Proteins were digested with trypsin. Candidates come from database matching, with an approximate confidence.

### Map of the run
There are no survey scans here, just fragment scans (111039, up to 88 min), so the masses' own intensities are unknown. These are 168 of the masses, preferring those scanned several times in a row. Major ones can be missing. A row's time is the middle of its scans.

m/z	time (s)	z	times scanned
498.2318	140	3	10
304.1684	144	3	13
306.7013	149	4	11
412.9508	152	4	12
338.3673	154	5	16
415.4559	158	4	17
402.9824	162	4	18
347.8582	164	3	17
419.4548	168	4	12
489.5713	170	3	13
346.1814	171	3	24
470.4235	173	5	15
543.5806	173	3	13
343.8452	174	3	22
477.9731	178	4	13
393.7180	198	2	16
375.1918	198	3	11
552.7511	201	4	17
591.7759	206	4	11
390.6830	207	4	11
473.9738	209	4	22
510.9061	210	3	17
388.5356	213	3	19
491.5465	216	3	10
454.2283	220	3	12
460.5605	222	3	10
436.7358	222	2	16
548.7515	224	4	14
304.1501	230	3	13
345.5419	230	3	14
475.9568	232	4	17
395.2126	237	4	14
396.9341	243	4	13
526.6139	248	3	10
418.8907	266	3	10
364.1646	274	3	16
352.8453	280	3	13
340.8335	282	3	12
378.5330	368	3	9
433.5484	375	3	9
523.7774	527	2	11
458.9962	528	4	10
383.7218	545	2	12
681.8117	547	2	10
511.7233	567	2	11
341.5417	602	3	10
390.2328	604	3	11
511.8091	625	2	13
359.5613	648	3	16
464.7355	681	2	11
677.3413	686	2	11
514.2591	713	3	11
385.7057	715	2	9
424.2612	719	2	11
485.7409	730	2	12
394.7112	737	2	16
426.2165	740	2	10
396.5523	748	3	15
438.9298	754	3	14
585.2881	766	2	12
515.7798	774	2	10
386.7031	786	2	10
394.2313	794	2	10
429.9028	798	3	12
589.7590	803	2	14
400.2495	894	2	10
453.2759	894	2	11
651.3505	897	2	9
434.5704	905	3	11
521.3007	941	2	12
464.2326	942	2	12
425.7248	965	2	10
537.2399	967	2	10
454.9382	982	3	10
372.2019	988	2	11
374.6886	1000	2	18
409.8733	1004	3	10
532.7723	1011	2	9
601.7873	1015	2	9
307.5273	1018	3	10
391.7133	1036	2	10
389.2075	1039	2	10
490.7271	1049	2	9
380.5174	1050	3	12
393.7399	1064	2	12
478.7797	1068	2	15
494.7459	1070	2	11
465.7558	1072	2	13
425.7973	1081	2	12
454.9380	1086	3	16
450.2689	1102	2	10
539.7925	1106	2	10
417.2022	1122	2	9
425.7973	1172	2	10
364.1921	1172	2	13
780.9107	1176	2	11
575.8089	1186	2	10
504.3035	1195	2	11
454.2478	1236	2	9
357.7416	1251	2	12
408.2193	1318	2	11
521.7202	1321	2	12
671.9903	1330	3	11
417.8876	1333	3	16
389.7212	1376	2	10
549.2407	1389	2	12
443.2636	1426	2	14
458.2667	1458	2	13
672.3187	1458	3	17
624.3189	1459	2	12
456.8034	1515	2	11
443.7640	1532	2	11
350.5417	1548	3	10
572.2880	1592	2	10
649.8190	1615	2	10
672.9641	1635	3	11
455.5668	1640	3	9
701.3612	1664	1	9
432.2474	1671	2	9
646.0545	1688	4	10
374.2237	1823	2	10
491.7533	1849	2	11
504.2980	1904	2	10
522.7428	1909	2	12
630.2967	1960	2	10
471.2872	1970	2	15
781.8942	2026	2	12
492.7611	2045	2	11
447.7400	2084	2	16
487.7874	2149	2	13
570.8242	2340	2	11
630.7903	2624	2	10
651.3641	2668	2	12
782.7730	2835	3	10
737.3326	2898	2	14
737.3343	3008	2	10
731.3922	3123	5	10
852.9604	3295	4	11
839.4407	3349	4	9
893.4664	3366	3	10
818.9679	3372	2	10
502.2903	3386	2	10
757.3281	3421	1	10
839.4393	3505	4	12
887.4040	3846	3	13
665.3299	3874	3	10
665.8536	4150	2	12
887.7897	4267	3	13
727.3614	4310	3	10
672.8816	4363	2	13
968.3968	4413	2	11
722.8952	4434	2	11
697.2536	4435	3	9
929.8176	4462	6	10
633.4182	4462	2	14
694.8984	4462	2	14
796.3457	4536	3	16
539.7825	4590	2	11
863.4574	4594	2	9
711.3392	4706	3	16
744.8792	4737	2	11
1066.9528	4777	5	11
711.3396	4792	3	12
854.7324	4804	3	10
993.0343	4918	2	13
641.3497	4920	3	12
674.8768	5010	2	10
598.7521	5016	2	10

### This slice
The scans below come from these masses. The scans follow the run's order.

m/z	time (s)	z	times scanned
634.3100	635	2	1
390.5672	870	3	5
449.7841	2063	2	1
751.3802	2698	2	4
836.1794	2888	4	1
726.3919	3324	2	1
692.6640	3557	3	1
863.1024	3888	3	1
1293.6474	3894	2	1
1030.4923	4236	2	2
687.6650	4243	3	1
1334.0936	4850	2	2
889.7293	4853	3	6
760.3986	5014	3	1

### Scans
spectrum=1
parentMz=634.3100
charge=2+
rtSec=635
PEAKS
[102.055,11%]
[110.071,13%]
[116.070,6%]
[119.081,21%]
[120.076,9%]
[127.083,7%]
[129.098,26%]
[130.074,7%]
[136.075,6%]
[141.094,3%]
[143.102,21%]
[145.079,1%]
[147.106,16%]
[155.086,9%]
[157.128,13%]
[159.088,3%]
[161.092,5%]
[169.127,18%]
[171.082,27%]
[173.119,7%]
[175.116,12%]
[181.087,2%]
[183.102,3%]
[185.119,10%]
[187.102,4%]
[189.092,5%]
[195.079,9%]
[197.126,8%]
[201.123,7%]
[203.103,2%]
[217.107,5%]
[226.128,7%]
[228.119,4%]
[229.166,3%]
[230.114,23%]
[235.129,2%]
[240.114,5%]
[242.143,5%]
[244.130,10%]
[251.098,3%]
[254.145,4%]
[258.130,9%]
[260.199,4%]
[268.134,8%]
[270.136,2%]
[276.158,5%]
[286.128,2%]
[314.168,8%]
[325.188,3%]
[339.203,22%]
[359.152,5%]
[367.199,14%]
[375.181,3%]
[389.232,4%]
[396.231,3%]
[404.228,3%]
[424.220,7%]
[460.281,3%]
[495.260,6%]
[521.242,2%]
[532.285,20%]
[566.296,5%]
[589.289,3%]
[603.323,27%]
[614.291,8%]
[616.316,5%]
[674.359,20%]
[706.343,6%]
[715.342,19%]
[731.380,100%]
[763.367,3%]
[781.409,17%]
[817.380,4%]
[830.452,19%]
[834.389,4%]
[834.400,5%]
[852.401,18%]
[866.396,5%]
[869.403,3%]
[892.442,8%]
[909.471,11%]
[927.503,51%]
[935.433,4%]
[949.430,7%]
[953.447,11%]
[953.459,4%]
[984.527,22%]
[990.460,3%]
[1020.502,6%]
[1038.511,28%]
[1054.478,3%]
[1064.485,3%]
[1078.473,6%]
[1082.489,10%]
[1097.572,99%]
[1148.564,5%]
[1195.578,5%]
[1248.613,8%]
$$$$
Ion assignments: {"y2+": 276.16, "y3+": 389.23, "y4+": 460.28, "y7+": 781.41, "y8+": 909.47, "y9+": 1038.51, "b2+": 230.11, "b3+": 359.15, "y8-NH3+": 892.44, "y9-H2O+": 1020.50, "y10-H2O+": 1148.56, "immonium E": 102.06}
Peptide matches:
#1 TQEQFSSAIEK, 85%
#2 other, 15%
Another precursor seems to contribute: ALETHTYFER (2+), giving y4+ 614.29, y5+ 715.34, y6+ 852.40, y7+ 953.45, y8+ 1082.49, y9+ 1195.58

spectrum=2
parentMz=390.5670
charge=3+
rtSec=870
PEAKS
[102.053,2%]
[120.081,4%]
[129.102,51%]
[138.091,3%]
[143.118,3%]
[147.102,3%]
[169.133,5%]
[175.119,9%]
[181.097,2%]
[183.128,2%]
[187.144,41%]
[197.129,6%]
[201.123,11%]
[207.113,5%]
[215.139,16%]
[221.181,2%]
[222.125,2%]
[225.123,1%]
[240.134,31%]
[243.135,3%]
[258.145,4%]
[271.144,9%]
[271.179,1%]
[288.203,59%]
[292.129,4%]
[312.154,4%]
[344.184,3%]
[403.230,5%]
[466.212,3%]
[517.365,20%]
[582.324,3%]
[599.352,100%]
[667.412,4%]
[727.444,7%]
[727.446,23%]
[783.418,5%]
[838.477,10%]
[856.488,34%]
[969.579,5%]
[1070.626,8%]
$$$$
Ion assignments: {"y1+": 175.12, "y2+": 288.20, "y3+": 403.23, "y5+": 599.35, "y6+": 727.45, "y7+": 856.49, "y8+": 969.58, "y9+": 1070.63, "b2+": 201.12, "y2-NH3+": 271.18, "y5-NH3+": 582.32, "y7-H2O+": 838.48, "internal PV-CO": 169.13, "internal TI-CO": 187.14, "internal PV": 197.13, "internal TI": 215.14, "internal IE-H2O": 225.12, "internal EK-H2O": 240.13, "internal IE": 243.14, "internal EK": 258.15, "internal PVD": 312.15, "internal TIE": 344.18, "immonium E": 102.05}
Peptide matches:
#1 VTIEKPVDLR, 99%

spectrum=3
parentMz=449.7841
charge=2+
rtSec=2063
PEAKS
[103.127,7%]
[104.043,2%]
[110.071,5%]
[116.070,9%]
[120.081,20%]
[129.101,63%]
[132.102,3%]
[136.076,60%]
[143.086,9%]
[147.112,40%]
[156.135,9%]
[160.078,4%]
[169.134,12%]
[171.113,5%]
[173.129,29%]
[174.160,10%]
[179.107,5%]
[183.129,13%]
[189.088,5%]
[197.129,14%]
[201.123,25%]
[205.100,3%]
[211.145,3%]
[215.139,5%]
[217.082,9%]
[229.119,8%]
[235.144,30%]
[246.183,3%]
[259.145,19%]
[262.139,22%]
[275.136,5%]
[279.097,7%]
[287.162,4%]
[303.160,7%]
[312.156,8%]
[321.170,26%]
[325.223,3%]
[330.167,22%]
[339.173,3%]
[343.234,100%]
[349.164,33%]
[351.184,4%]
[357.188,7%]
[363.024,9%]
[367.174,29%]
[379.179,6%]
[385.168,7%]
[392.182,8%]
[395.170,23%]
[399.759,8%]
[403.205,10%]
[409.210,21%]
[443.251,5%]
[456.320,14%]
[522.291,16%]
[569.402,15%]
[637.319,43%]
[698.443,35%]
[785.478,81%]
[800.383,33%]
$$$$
Ion assignments: {"y1+": 147.11, "y2+": 246.18, "y3+": 343.23, "y4+": 456.32, "y5+": 569.40, "y6+": 698.44, "y7+": 785.48, "b2+": 201.12, "b3+": 330.17, "b4+": 443.25, "y1-H2O+": 129.10, "y3-H2O+": 325.22, "b3-H2O+": 312.16, "a2+": 173.13}
Peptide matches:
#1 LSELLPVK, 99%
Another precursor seems to contribute: VYDLFDK (2+), giving y2+ 262.14, y3+ 409.21, y4+ 522.29, y5+ 637.32, y6+ 800.38

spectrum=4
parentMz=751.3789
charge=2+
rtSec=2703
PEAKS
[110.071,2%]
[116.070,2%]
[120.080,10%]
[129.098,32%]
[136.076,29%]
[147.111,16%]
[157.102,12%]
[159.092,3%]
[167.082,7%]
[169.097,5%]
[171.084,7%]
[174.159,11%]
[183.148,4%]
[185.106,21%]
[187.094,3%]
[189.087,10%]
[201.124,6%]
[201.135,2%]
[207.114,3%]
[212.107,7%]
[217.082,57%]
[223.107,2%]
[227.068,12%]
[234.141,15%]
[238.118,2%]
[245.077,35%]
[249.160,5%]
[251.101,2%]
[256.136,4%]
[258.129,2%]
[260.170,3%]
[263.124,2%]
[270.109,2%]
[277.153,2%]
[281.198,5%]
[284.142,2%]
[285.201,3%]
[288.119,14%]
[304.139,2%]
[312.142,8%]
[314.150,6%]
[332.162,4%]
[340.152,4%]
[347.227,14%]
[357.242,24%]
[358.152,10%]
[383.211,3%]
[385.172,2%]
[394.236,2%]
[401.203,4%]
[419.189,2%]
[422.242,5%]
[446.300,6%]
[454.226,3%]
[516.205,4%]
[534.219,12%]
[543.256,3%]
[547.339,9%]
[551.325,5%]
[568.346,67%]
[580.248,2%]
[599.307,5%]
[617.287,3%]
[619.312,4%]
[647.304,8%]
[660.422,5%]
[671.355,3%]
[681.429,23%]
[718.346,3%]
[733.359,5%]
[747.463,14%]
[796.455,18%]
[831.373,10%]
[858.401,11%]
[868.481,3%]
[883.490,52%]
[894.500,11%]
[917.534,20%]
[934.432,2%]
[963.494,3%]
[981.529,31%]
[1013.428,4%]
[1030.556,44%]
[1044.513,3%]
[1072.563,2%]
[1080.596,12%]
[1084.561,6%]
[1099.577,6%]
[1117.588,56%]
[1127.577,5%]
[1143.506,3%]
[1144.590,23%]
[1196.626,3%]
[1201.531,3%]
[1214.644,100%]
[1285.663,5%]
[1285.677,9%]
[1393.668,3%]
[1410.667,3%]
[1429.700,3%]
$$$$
Ion assignments: {"y1+": 147.11, "y2+": 234.14, "y3+": 347.23, "y4+": 446.30, "y5+": 547.34, "y6+": 660.42, "y7+": 747.46, "y8+": 894.50, "y9+": 981.53, "y10+": 1144.59, "b2+": 245.08, "y9-CH4SO+": 917.53, "y10-CH4SO+": 1080.60, "y10-NH3+": 1127.58, "b2-H2O+": 227.07, "b3-H2O+": 340.15, "a2+": 217.08, "immonium Y": 136.08}
Peptide matches:
#1 EDIYSM[Oxidation]SLTVLSK, 99%

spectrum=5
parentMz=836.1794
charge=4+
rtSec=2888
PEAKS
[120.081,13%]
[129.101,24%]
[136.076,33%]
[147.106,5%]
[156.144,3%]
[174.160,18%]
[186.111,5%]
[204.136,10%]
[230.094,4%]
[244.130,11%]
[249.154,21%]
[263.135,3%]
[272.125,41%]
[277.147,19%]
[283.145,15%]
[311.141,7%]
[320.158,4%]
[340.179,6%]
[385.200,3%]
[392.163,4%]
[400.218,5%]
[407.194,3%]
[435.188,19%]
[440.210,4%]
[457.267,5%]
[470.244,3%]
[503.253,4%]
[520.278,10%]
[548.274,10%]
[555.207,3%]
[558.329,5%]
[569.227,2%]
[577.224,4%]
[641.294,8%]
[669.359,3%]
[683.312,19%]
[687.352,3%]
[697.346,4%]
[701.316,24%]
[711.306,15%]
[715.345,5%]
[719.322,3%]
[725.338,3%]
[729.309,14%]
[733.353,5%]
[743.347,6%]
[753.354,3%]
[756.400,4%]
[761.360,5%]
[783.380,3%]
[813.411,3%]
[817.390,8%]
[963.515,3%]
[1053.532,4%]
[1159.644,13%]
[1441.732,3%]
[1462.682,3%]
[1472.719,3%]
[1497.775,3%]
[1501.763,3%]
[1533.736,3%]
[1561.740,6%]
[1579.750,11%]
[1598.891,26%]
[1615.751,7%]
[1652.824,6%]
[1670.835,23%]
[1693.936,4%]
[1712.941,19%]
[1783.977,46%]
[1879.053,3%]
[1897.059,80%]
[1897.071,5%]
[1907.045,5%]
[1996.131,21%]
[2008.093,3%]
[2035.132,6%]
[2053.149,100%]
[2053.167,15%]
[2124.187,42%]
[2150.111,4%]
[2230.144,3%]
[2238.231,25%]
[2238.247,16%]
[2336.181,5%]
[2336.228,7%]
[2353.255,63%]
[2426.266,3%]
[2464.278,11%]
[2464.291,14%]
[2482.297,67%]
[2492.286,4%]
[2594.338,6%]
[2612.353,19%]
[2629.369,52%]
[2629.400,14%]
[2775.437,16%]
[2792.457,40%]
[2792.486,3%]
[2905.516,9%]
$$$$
Ion assignments: {"y12+": 1159.64, "y18+": 1783.98, "y19+": 1897.06, "y20+": 1996.13, "y21+": 2053.15, "y22+": 2124.19, "y23+": 2238.23, "y24+": 2353.26, "y25+": 2482.30, "y26+": 2629.37, "y28+": 2905.52, "b3+": 272.13, "b4+": 435.19, "b5+": 548.27, "y1-H2O+": 129.10, "y19-H2O+": 1879.05, "y21-H2O+": 2035.13, "y24-NH3+": 2336.23, "y25-H2O+": 2464.29, "y26-NH3+": 2612.35, "a3+": 244.13, "a4+": 407.19, "a5+": 520.28, "internal YF-CO": 283.15, "internal YF": 311.14, "internal YFED": 555.21, "immonium F": 120.08, "immonium Y": 136.08}
Peptide matches:
#1 DGVYLYFEDNAGVIVNPKGEMKGSAITGPVAK selected as M+2, 70%
#2 other, 30%

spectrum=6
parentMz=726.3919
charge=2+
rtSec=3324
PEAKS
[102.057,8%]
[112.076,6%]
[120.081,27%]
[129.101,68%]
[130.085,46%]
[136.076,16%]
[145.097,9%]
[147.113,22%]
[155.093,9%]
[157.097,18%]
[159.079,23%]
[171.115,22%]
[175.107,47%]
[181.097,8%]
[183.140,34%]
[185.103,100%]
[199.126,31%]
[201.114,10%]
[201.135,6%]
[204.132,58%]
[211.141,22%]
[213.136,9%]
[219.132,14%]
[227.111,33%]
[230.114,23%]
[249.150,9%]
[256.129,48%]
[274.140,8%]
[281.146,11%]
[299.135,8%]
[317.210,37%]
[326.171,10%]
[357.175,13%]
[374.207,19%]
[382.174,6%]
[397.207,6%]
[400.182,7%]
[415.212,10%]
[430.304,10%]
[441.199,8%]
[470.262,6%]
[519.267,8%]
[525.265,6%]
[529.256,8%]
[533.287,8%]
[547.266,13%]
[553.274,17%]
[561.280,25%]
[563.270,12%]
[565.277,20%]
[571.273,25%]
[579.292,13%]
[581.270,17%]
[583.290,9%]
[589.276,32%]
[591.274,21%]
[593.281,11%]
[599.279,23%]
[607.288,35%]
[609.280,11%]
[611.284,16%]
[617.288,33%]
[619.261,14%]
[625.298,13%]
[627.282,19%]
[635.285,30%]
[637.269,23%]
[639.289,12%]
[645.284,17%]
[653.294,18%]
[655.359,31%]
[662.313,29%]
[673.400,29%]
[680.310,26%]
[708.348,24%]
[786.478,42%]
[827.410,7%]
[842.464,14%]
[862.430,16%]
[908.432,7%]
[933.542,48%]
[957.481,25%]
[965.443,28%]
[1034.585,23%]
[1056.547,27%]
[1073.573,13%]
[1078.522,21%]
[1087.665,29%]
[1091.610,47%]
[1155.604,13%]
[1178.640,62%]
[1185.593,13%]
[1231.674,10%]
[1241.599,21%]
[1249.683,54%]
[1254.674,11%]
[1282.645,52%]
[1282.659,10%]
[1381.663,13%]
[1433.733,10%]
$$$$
Ion assignments: {"y1+": 147.11, "y2+": 204.13, "y4+": 430.30, "y6+": 673.40, "y7+": 786.48, "y8+": 933.54, "y9+": 1034.59, "y10+": 1091.61, "y11+": 1178.64, "y12+": 1249.68, "b3+": 274.14, "b9+": 908.43, "y1-H2O+": 129.10, "y1-NH3+": 130.09, "y12-H2O+": 1231.67, "b3-H2O+": 256.13, "b5-H2O+": 400.18, "a2+": 175.11, "internal LEN": 357.18, "internal LENI": 470.26, "immonium E": 102.06, "immonium F": 120.08}
Peptide matches:
#1 TTASGTFLENIIGK, 99%

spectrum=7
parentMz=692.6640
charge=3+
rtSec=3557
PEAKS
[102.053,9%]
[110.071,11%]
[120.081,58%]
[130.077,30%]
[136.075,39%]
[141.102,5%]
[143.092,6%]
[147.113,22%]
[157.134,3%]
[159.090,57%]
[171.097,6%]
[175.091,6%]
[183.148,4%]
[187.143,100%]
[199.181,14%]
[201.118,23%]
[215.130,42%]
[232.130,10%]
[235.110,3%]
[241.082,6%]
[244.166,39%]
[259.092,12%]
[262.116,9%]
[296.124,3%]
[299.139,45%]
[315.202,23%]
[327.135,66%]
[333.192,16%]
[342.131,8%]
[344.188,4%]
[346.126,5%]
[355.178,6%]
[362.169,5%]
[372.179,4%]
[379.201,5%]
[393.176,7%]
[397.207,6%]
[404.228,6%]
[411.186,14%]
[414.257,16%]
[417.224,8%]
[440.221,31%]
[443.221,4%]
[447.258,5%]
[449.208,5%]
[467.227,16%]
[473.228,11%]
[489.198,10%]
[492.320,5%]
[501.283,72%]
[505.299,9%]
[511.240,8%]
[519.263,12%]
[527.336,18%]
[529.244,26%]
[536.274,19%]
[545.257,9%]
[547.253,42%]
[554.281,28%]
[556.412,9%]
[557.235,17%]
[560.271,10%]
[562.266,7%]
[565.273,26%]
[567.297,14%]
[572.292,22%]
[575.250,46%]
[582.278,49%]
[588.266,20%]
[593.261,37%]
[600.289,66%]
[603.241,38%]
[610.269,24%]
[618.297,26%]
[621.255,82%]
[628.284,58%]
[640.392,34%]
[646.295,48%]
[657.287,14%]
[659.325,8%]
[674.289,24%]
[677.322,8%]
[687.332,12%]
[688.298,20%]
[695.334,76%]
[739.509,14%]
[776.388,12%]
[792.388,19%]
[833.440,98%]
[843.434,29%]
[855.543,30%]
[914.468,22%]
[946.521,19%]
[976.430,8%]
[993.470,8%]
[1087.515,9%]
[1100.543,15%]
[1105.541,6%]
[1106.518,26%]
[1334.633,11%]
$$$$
Ion assignments: {"y1+": 147.11, "y2+": 333.19, "y3+": 404.23, "y4+": 501.28, "y7+": 843.43, "y8+": 914.47, "y9+": 1100.54, "b3+": 344.19, "b4+": 473.23, "b8+": 976.43, "a2+": 187.14, "immonium W": 159.09}
Peptide matches:
#1 TLEEIDQM[Oxidation]WADNIPAWK, 99%
Another precursor seems to contribute: DLTHVEPPTDIDVILVAPK (3+), giving y2+ 244.17, y3+ 315.20, b4+ 467.23, b6+ 695.33, y7+ 739.51, b7+ 792.39

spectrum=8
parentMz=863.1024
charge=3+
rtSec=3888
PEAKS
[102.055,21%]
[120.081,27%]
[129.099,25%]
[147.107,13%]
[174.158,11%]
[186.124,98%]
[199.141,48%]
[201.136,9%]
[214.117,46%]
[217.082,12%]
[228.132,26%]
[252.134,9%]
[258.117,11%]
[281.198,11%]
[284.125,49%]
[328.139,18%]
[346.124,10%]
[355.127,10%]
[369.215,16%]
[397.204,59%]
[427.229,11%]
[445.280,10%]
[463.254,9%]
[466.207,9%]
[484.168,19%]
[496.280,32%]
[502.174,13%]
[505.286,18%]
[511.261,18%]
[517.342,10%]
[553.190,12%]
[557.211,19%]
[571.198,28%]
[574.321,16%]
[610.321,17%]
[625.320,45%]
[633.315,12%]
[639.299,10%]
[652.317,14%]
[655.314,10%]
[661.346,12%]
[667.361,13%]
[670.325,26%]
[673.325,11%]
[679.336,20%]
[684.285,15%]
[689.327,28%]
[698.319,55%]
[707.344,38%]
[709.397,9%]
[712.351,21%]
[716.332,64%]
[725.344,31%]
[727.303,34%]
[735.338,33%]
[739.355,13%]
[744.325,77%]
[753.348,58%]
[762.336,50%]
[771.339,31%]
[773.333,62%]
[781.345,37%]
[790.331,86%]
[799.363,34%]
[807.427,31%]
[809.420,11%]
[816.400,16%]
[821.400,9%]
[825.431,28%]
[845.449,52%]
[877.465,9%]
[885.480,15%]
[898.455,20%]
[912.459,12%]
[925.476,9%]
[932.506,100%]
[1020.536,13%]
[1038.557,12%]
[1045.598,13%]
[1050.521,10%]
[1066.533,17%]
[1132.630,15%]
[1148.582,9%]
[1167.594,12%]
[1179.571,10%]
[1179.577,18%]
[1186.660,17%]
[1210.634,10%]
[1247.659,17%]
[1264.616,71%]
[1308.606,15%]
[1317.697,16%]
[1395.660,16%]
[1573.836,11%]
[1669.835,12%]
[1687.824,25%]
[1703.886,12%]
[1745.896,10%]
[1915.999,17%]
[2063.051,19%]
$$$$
Ion assignments: {"y4+": 445.28, "y5+": 574.32, "y9+": 932.51, "y10+": 1045.60, "y11+": 1132.63, "y12+": 1247.66, "b3+": 214.12, "b5+": 427.23, "b9+": 898.46, "b7-H2O+": 639.30, "a3+": 186.12, "immonium E": 102.06}
Peptide matches:
#1 GGVNVETLQPTGDADSISASIENALK selected as M+1, 90%

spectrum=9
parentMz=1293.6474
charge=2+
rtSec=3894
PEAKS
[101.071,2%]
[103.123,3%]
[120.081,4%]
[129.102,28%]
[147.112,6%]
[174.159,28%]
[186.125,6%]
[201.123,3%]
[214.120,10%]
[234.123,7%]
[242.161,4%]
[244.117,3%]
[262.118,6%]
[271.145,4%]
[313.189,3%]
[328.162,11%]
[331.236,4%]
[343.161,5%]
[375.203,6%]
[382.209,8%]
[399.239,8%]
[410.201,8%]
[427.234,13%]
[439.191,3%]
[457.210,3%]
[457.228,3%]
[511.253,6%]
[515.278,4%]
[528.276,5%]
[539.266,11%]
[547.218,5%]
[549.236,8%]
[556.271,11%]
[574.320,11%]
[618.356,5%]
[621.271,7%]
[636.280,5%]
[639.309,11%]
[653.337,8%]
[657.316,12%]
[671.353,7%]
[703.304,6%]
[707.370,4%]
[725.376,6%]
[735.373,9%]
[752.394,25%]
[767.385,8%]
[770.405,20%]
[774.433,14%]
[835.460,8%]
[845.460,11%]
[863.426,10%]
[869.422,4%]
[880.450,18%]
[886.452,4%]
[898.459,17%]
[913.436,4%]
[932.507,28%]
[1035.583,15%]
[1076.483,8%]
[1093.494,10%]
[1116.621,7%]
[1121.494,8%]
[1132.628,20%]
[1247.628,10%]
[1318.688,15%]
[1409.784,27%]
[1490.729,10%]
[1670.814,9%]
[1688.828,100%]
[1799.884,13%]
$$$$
Ion assignments: {"y1+": 147.11, "y3+": 331.24, "y5+": 574.32, "y7+": 774.43, "y8+": 845.46, "y9+": 932.51, "y11+": 1132.63, "y12+": 1247.63, "y13+": 1318.69, "y15+": 1490.73, "y17+": 1688.83, "b3+": 214.12, "b4+": 328.16, "b5+": 427.23, "b6+": 556.27, "b7+": 657.32, "b8+": 770.41, "b9+": 898.46, "y1-H2O+": 129.10, "y17-H2O+": 1670.81, "y18-NH3+": 1799.88, "b5-NH3+": 410.20, "b7-H2O+": 639.31, "b8-H2O+": 752.39, "b9-H2O+": 880.45, "a3+": 186.13, "a6+": 528.28, "internal SI": 201.12, "internal VNV": 313.19, "internal NVE": 343.16, "immonium Q": 101.07}
Peptide matches:
#1 GGVNVETLQPTGDADSISASIENALK, 99%

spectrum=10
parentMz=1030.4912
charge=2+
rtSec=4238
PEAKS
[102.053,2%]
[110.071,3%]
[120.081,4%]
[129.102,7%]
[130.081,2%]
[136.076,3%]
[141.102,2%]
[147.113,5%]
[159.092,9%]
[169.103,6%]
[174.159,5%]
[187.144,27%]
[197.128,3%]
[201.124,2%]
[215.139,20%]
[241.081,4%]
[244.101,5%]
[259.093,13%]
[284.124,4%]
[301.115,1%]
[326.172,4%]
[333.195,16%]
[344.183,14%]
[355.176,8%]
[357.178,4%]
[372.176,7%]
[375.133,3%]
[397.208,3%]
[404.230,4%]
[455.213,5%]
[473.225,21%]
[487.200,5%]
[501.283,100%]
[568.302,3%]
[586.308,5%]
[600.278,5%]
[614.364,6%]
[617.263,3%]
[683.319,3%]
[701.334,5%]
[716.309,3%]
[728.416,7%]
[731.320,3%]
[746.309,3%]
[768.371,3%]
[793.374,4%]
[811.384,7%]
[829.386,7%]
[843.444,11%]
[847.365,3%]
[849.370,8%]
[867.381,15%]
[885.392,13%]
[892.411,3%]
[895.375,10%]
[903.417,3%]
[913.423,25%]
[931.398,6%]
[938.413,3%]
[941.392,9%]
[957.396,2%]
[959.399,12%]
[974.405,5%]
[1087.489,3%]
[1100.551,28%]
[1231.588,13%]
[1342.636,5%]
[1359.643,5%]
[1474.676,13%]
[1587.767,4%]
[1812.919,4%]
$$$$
Against scan 7, the neutral mass is about 16.00 Da lighter. The peaks in common include scan 7's b3+, b4+, y1+, y2+, y3+, y4+, y7+ and y9+.
Ion assignments: {"y1+": 147.11, "y2+": 333.20, "y3+": 404.23, "y4+": 501.28, "y5+": 614.36, "y6+": 728.42, "y7+": 843.44, "y9+": 1100.55, "y10+": 1231.59, "y11+": 1359.64, "y12+": 1474.68, "y13+": 1587.77, "b2+": 215.14, "b3+": 344.18, "b4+": 473.23, "b5+": 586.31, "b6+": 701.33, "b7+": 829.39, "y1-H2O+": 129.10, "y11-NH3+": 1342.64, "b2-H2O+": 197.13, "b3-H2O+": 326.17, "b4-H2O+": 455.21, "b5-H2O+": 568.30, "b6-H2O+": 683.32, "b7-H2O+": 811.38, "a2+": 187.14, "internal EE-H2O": 241.08, "internal EE": 259.09, "internal ADN": 301.12, "internal PAW": 355.18, "internal IDQ": 357.18, "internal LEE": 372.18, "internal DQM": 375.13, "internal EEID": 487.20, "immonium W": 159.09}
Peptide matches:
#1 TLEEIDQMWADNIPAWK, 99%

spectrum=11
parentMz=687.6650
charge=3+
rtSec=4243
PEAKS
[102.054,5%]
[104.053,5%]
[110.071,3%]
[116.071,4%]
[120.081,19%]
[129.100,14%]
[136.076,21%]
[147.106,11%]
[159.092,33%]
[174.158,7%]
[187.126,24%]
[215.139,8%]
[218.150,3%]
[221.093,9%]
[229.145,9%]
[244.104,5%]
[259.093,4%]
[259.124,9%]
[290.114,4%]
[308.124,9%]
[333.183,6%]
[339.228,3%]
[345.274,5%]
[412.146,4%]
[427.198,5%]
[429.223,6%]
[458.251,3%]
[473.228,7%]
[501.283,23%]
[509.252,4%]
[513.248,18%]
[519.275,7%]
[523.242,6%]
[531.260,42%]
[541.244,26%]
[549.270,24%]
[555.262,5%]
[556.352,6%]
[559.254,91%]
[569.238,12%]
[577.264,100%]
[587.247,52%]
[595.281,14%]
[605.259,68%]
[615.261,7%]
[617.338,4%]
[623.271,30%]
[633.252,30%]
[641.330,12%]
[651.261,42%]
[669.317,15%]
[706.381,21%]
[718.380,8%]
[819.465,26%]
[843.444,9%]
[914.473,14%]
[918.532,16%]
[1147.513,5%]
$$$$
Ion assignments: {"y4+": 501.28, "y7+": 843.44, "y8+": 914.47, "b2+": 215.14, "b4+": 473.23, "immonium E": 102.05, "immonium M": 104.05, "immonium W": 159.09}
Peptide matches:
#1 TLEEIDQMWADNIPAWK selected as M+1, 70%
#2 other, 30%

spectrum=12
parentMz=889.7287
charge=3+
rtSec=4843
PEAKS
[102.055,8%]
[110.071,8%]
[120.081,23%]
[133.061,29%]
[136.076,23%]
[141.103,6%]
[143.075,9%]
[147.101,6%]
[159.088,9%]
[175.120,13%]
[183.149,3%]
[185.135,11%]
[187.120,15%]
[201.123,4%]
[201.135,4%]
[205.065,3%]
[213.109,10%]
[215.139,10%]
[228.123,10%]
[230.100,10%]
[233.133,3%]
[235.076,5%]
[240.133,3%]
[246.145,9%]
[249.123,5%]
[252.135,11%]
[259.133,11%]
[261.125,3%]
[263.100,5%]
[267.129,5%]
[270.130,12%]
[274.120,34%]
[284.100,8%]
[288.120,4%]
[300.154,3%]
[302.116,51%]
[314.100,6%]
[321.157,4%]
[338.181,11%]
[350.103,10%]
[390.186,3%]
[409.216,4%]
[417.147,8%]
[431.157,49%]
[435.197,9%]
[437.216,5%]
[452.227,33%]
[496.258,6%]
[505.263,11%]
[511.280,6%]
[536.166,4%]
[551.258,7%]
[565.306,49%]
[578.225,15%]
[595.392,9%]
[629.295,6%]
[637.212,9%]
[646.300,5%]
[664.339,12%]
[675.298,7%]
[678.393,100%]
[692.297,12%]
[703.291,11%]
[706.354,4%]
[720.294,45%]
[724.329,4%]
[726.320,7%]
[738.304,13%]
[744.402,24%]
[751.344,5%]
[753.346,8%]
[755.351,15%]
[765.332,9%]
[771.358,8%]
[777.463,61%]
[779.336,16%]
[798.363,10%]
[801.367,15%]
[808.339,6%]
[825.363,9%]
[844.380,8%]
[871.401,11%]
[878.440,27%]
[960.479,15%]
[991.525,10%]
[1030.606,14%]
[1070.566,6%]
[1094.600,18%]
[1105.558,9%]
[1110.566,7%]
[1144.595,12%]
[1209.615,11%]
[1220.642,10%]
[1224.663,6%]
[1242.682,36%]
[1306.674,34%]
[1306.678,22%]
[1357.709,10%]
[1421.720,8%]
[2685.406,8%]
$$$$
Ion assignments: {"y1+": 175.12, "y2+": 338.18, "y3+": 452.23, "y4+": 565.31, "y5+": 678.39, "y6+": 777.46, "y9+": 1094.60, "y10+": 1209.62, "y11+": 1306.68, "y12+": 1421.72, "b2+": 302.12, "b3+": 431.16, "b4+": 578.23, "y2-NH3+": 321.16, "y3-NH3+": 435.20, "y9-CH4SO+": 1030.61, "y11-CH4SO+": 1242.68, "y12-CH4SO+": 1357.71, "b2-H2O+": 284.10, "a2+": 274.12, "internal TGE": 288.12, "internal PDAM[Oxidation]VV": 629.30, "immonium E": 102.06, "immonium F": 120.08, "immonium Y": 136.08}
Peptide matches:
#1 DWEFYTGESMDPDAM[Oxidation]VVLLNYR, 99%

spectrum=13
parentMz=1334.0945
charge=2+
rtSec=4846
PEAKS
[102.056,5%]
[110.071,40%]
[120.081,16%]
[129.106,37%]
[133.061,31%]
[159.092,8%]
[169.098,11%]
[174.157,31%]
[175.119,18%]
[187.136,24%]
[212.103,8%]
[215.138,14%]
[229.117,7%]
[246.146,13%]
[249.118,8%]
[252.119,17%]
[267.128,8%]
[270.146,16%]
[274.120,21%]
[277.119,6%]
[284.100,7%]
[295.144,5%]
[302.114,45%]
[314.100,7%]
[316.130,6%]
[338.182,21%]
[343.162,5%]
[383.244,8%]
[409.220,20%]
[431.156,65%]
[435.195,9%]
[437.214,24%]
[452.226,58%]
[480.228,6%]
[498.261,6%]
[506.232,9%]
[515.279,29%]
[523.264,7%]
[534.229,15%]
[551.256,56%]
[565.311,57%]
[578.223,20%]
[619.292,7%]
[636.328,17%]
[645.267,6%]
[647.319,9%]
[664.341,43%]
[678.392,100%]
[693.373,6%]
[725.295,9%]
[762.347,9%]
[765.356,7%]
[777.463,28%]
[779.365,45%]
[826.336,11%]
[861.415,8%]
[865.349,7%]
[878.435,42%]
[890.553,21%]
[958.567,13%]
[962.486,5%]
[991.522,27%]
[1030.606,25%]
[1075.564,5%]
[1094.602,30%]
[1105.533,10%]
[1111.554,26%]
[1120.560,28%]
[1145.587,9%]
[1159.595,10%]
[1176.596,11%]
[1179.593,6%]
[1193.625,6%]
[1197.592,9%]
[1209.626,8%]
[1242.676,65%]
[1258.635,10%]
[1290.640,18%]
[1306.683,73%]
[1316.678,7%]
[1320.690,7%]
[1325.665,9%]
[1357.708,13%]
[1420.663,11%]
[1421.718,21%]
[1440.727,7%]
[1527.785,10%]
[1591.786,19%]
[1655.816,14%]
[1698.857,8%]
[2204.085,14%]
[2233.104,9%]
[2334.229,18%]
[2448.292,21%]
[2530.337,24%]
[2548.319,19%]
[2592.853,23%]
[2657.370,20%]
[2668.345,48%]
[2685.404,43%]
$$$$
Same neutral mass as scan 12, in a different charge state and at about the same time. Recurring here: that scan's y3+, y4+, y5+, y6+, y9+, y10+, y11+ and y12+.
Ion assignments: {"y1+": 175.12, "y2+": 338.18, "y3+": 452.23, "y4+": 565.31, "y5+": 678.39, "y6+": 777.46, "y9+": 1094.60, "y10+": 1209.63, "y11+": 1306.68, "y12+": 1421.72, "b2+": 302.11, "b3+": 431.16, "b4+": 578.22, "y3-NH3+": 435.20, "y9-CH4SO+": 1030.61, "y11-CH4SO+": 1242.68, "y12-CH4SO+": 1357.71, "b2-H2O+": 284.10, "a2+": 274.12, "immonium E": 102.06, "immonium F": 120.08, "immonium W": 159.09}
Peptide matches:
#1 DWEFYTGESMDPDAM[Oxidation]VVLLNYR, 99%

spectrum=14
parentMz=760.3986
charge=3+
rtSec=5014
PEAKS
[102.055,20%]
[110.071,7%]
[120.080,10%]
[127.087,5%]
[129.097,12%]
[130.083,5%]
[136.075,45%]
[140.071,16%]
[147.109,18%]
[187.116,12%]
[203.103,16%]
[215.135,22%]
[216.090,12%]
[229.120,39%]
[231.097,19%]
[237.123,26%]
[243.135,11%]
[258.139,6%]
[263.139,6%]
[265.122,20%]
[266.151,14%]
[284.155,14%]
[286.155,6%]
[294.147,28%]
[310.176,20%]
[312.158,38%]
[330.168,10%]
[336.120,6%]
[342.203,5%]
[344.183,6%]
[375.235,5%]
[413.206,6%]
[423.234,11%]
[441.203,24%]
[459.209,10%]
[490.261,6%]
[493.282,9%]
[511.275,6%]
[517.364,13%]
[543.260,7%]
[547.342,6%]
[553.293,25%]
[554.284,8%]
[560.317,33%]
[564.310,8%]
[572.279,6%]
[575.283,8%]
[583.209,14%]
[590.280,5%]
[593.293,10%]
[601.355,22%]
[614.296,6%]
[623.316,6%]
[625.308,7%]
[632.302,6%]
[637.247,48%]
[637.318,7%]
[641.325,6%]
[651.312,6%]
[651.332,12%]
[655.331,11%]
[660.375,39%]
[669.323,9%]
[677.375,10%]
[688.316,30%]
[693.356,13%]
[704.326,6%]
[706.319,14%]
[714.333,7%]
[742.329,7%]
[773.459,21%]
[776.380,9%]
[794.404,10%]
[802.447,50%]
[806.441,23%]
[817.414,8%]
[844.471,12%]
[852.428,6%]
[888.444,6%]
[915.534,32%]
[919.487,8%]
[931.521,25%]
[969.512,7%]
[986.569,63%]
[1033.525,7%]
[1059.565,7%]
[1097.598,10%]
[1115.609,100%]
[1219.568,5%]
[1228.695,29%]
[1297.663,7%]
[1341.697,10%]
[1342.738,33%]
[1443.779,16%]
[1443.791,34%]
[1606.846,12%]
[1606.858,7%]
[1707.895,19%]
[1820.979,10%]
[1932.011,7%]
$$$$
Ion assignments: {"y2+": 310.18, "y4+": 560.32, "y6+": 802.45, "y7+": 915.53, "y8+": 986.57, "y9+": 1115.61, "y10+": 1228.70, "y11+": 1342.74, "y12+": 1443.78, "y13+": 1606.85, "y14+": 1707.90, "y15+": 1820.98, "b2+": 231.10, "b3+": 330.17, "b4+": 459.21, "y9-H2O+": 1097.60, "y16-H2O+": 1932.01, "b3-H2O+": 312.16, "b4-H2O+": 441.20, "b5-H2O+": 554.28, "b6-H2O+": 655.33, "a1+": 102.06, "a2+": 203.10, "internal VE": 229.12, "internal EL": 243.14, "internal VEL": 342.20, "internal ELT": 344.18, "immonium H": 110.07, "immonium Y": 136.08}
Peptide matches:
#1 ETVELTYTNIEAILEHIYK, 99%
Another precursor seems to contribute: VWEQYVADDLQSALGLDSLR (3+), giving b2+ 286.16, y3+ 375.24, y4+ 490.26, b4+ 543.26, b5+ 706.32, y9+ 931.52, b10+ 1219.57

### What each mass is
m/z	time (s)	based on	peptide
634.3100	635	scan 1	TQEQFSSAIEK
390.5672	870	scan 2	VTIEKPVDLR
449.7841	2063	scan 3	LSELLPVK
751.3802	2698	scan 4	EDIYSM[Oxidation]SLTVLSK
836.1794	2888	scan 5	DGVYLYFEDNAGVIVNPKGEMKGSAITGPVAK selected as M+2 (uncertain)
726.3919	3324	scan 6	TTASGTFLENIIGK
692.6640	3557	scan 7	TLEEIDQM[Oxidation]WADNIPAWK
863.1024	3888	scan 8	GGVNVETLQPTGDADSISASIENALK selected as M+1
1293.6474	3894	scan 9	GGVNVETLQPTGDADSISASIENALK
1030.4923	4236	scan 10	TLEEIDQMWADNIPAWK
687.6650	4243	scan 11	TLEEIDQMWADNIPAWK selected as M+1 (uncertain)
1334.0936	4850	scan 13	DWEFYTGESMDPDAM[Oxidation]VVLLNYR
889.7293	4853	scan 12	DWEFYTGESMDPDAM[Oxidation]VVLLNYR
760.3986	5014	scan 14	ETVELTYTNIEAILEHIYK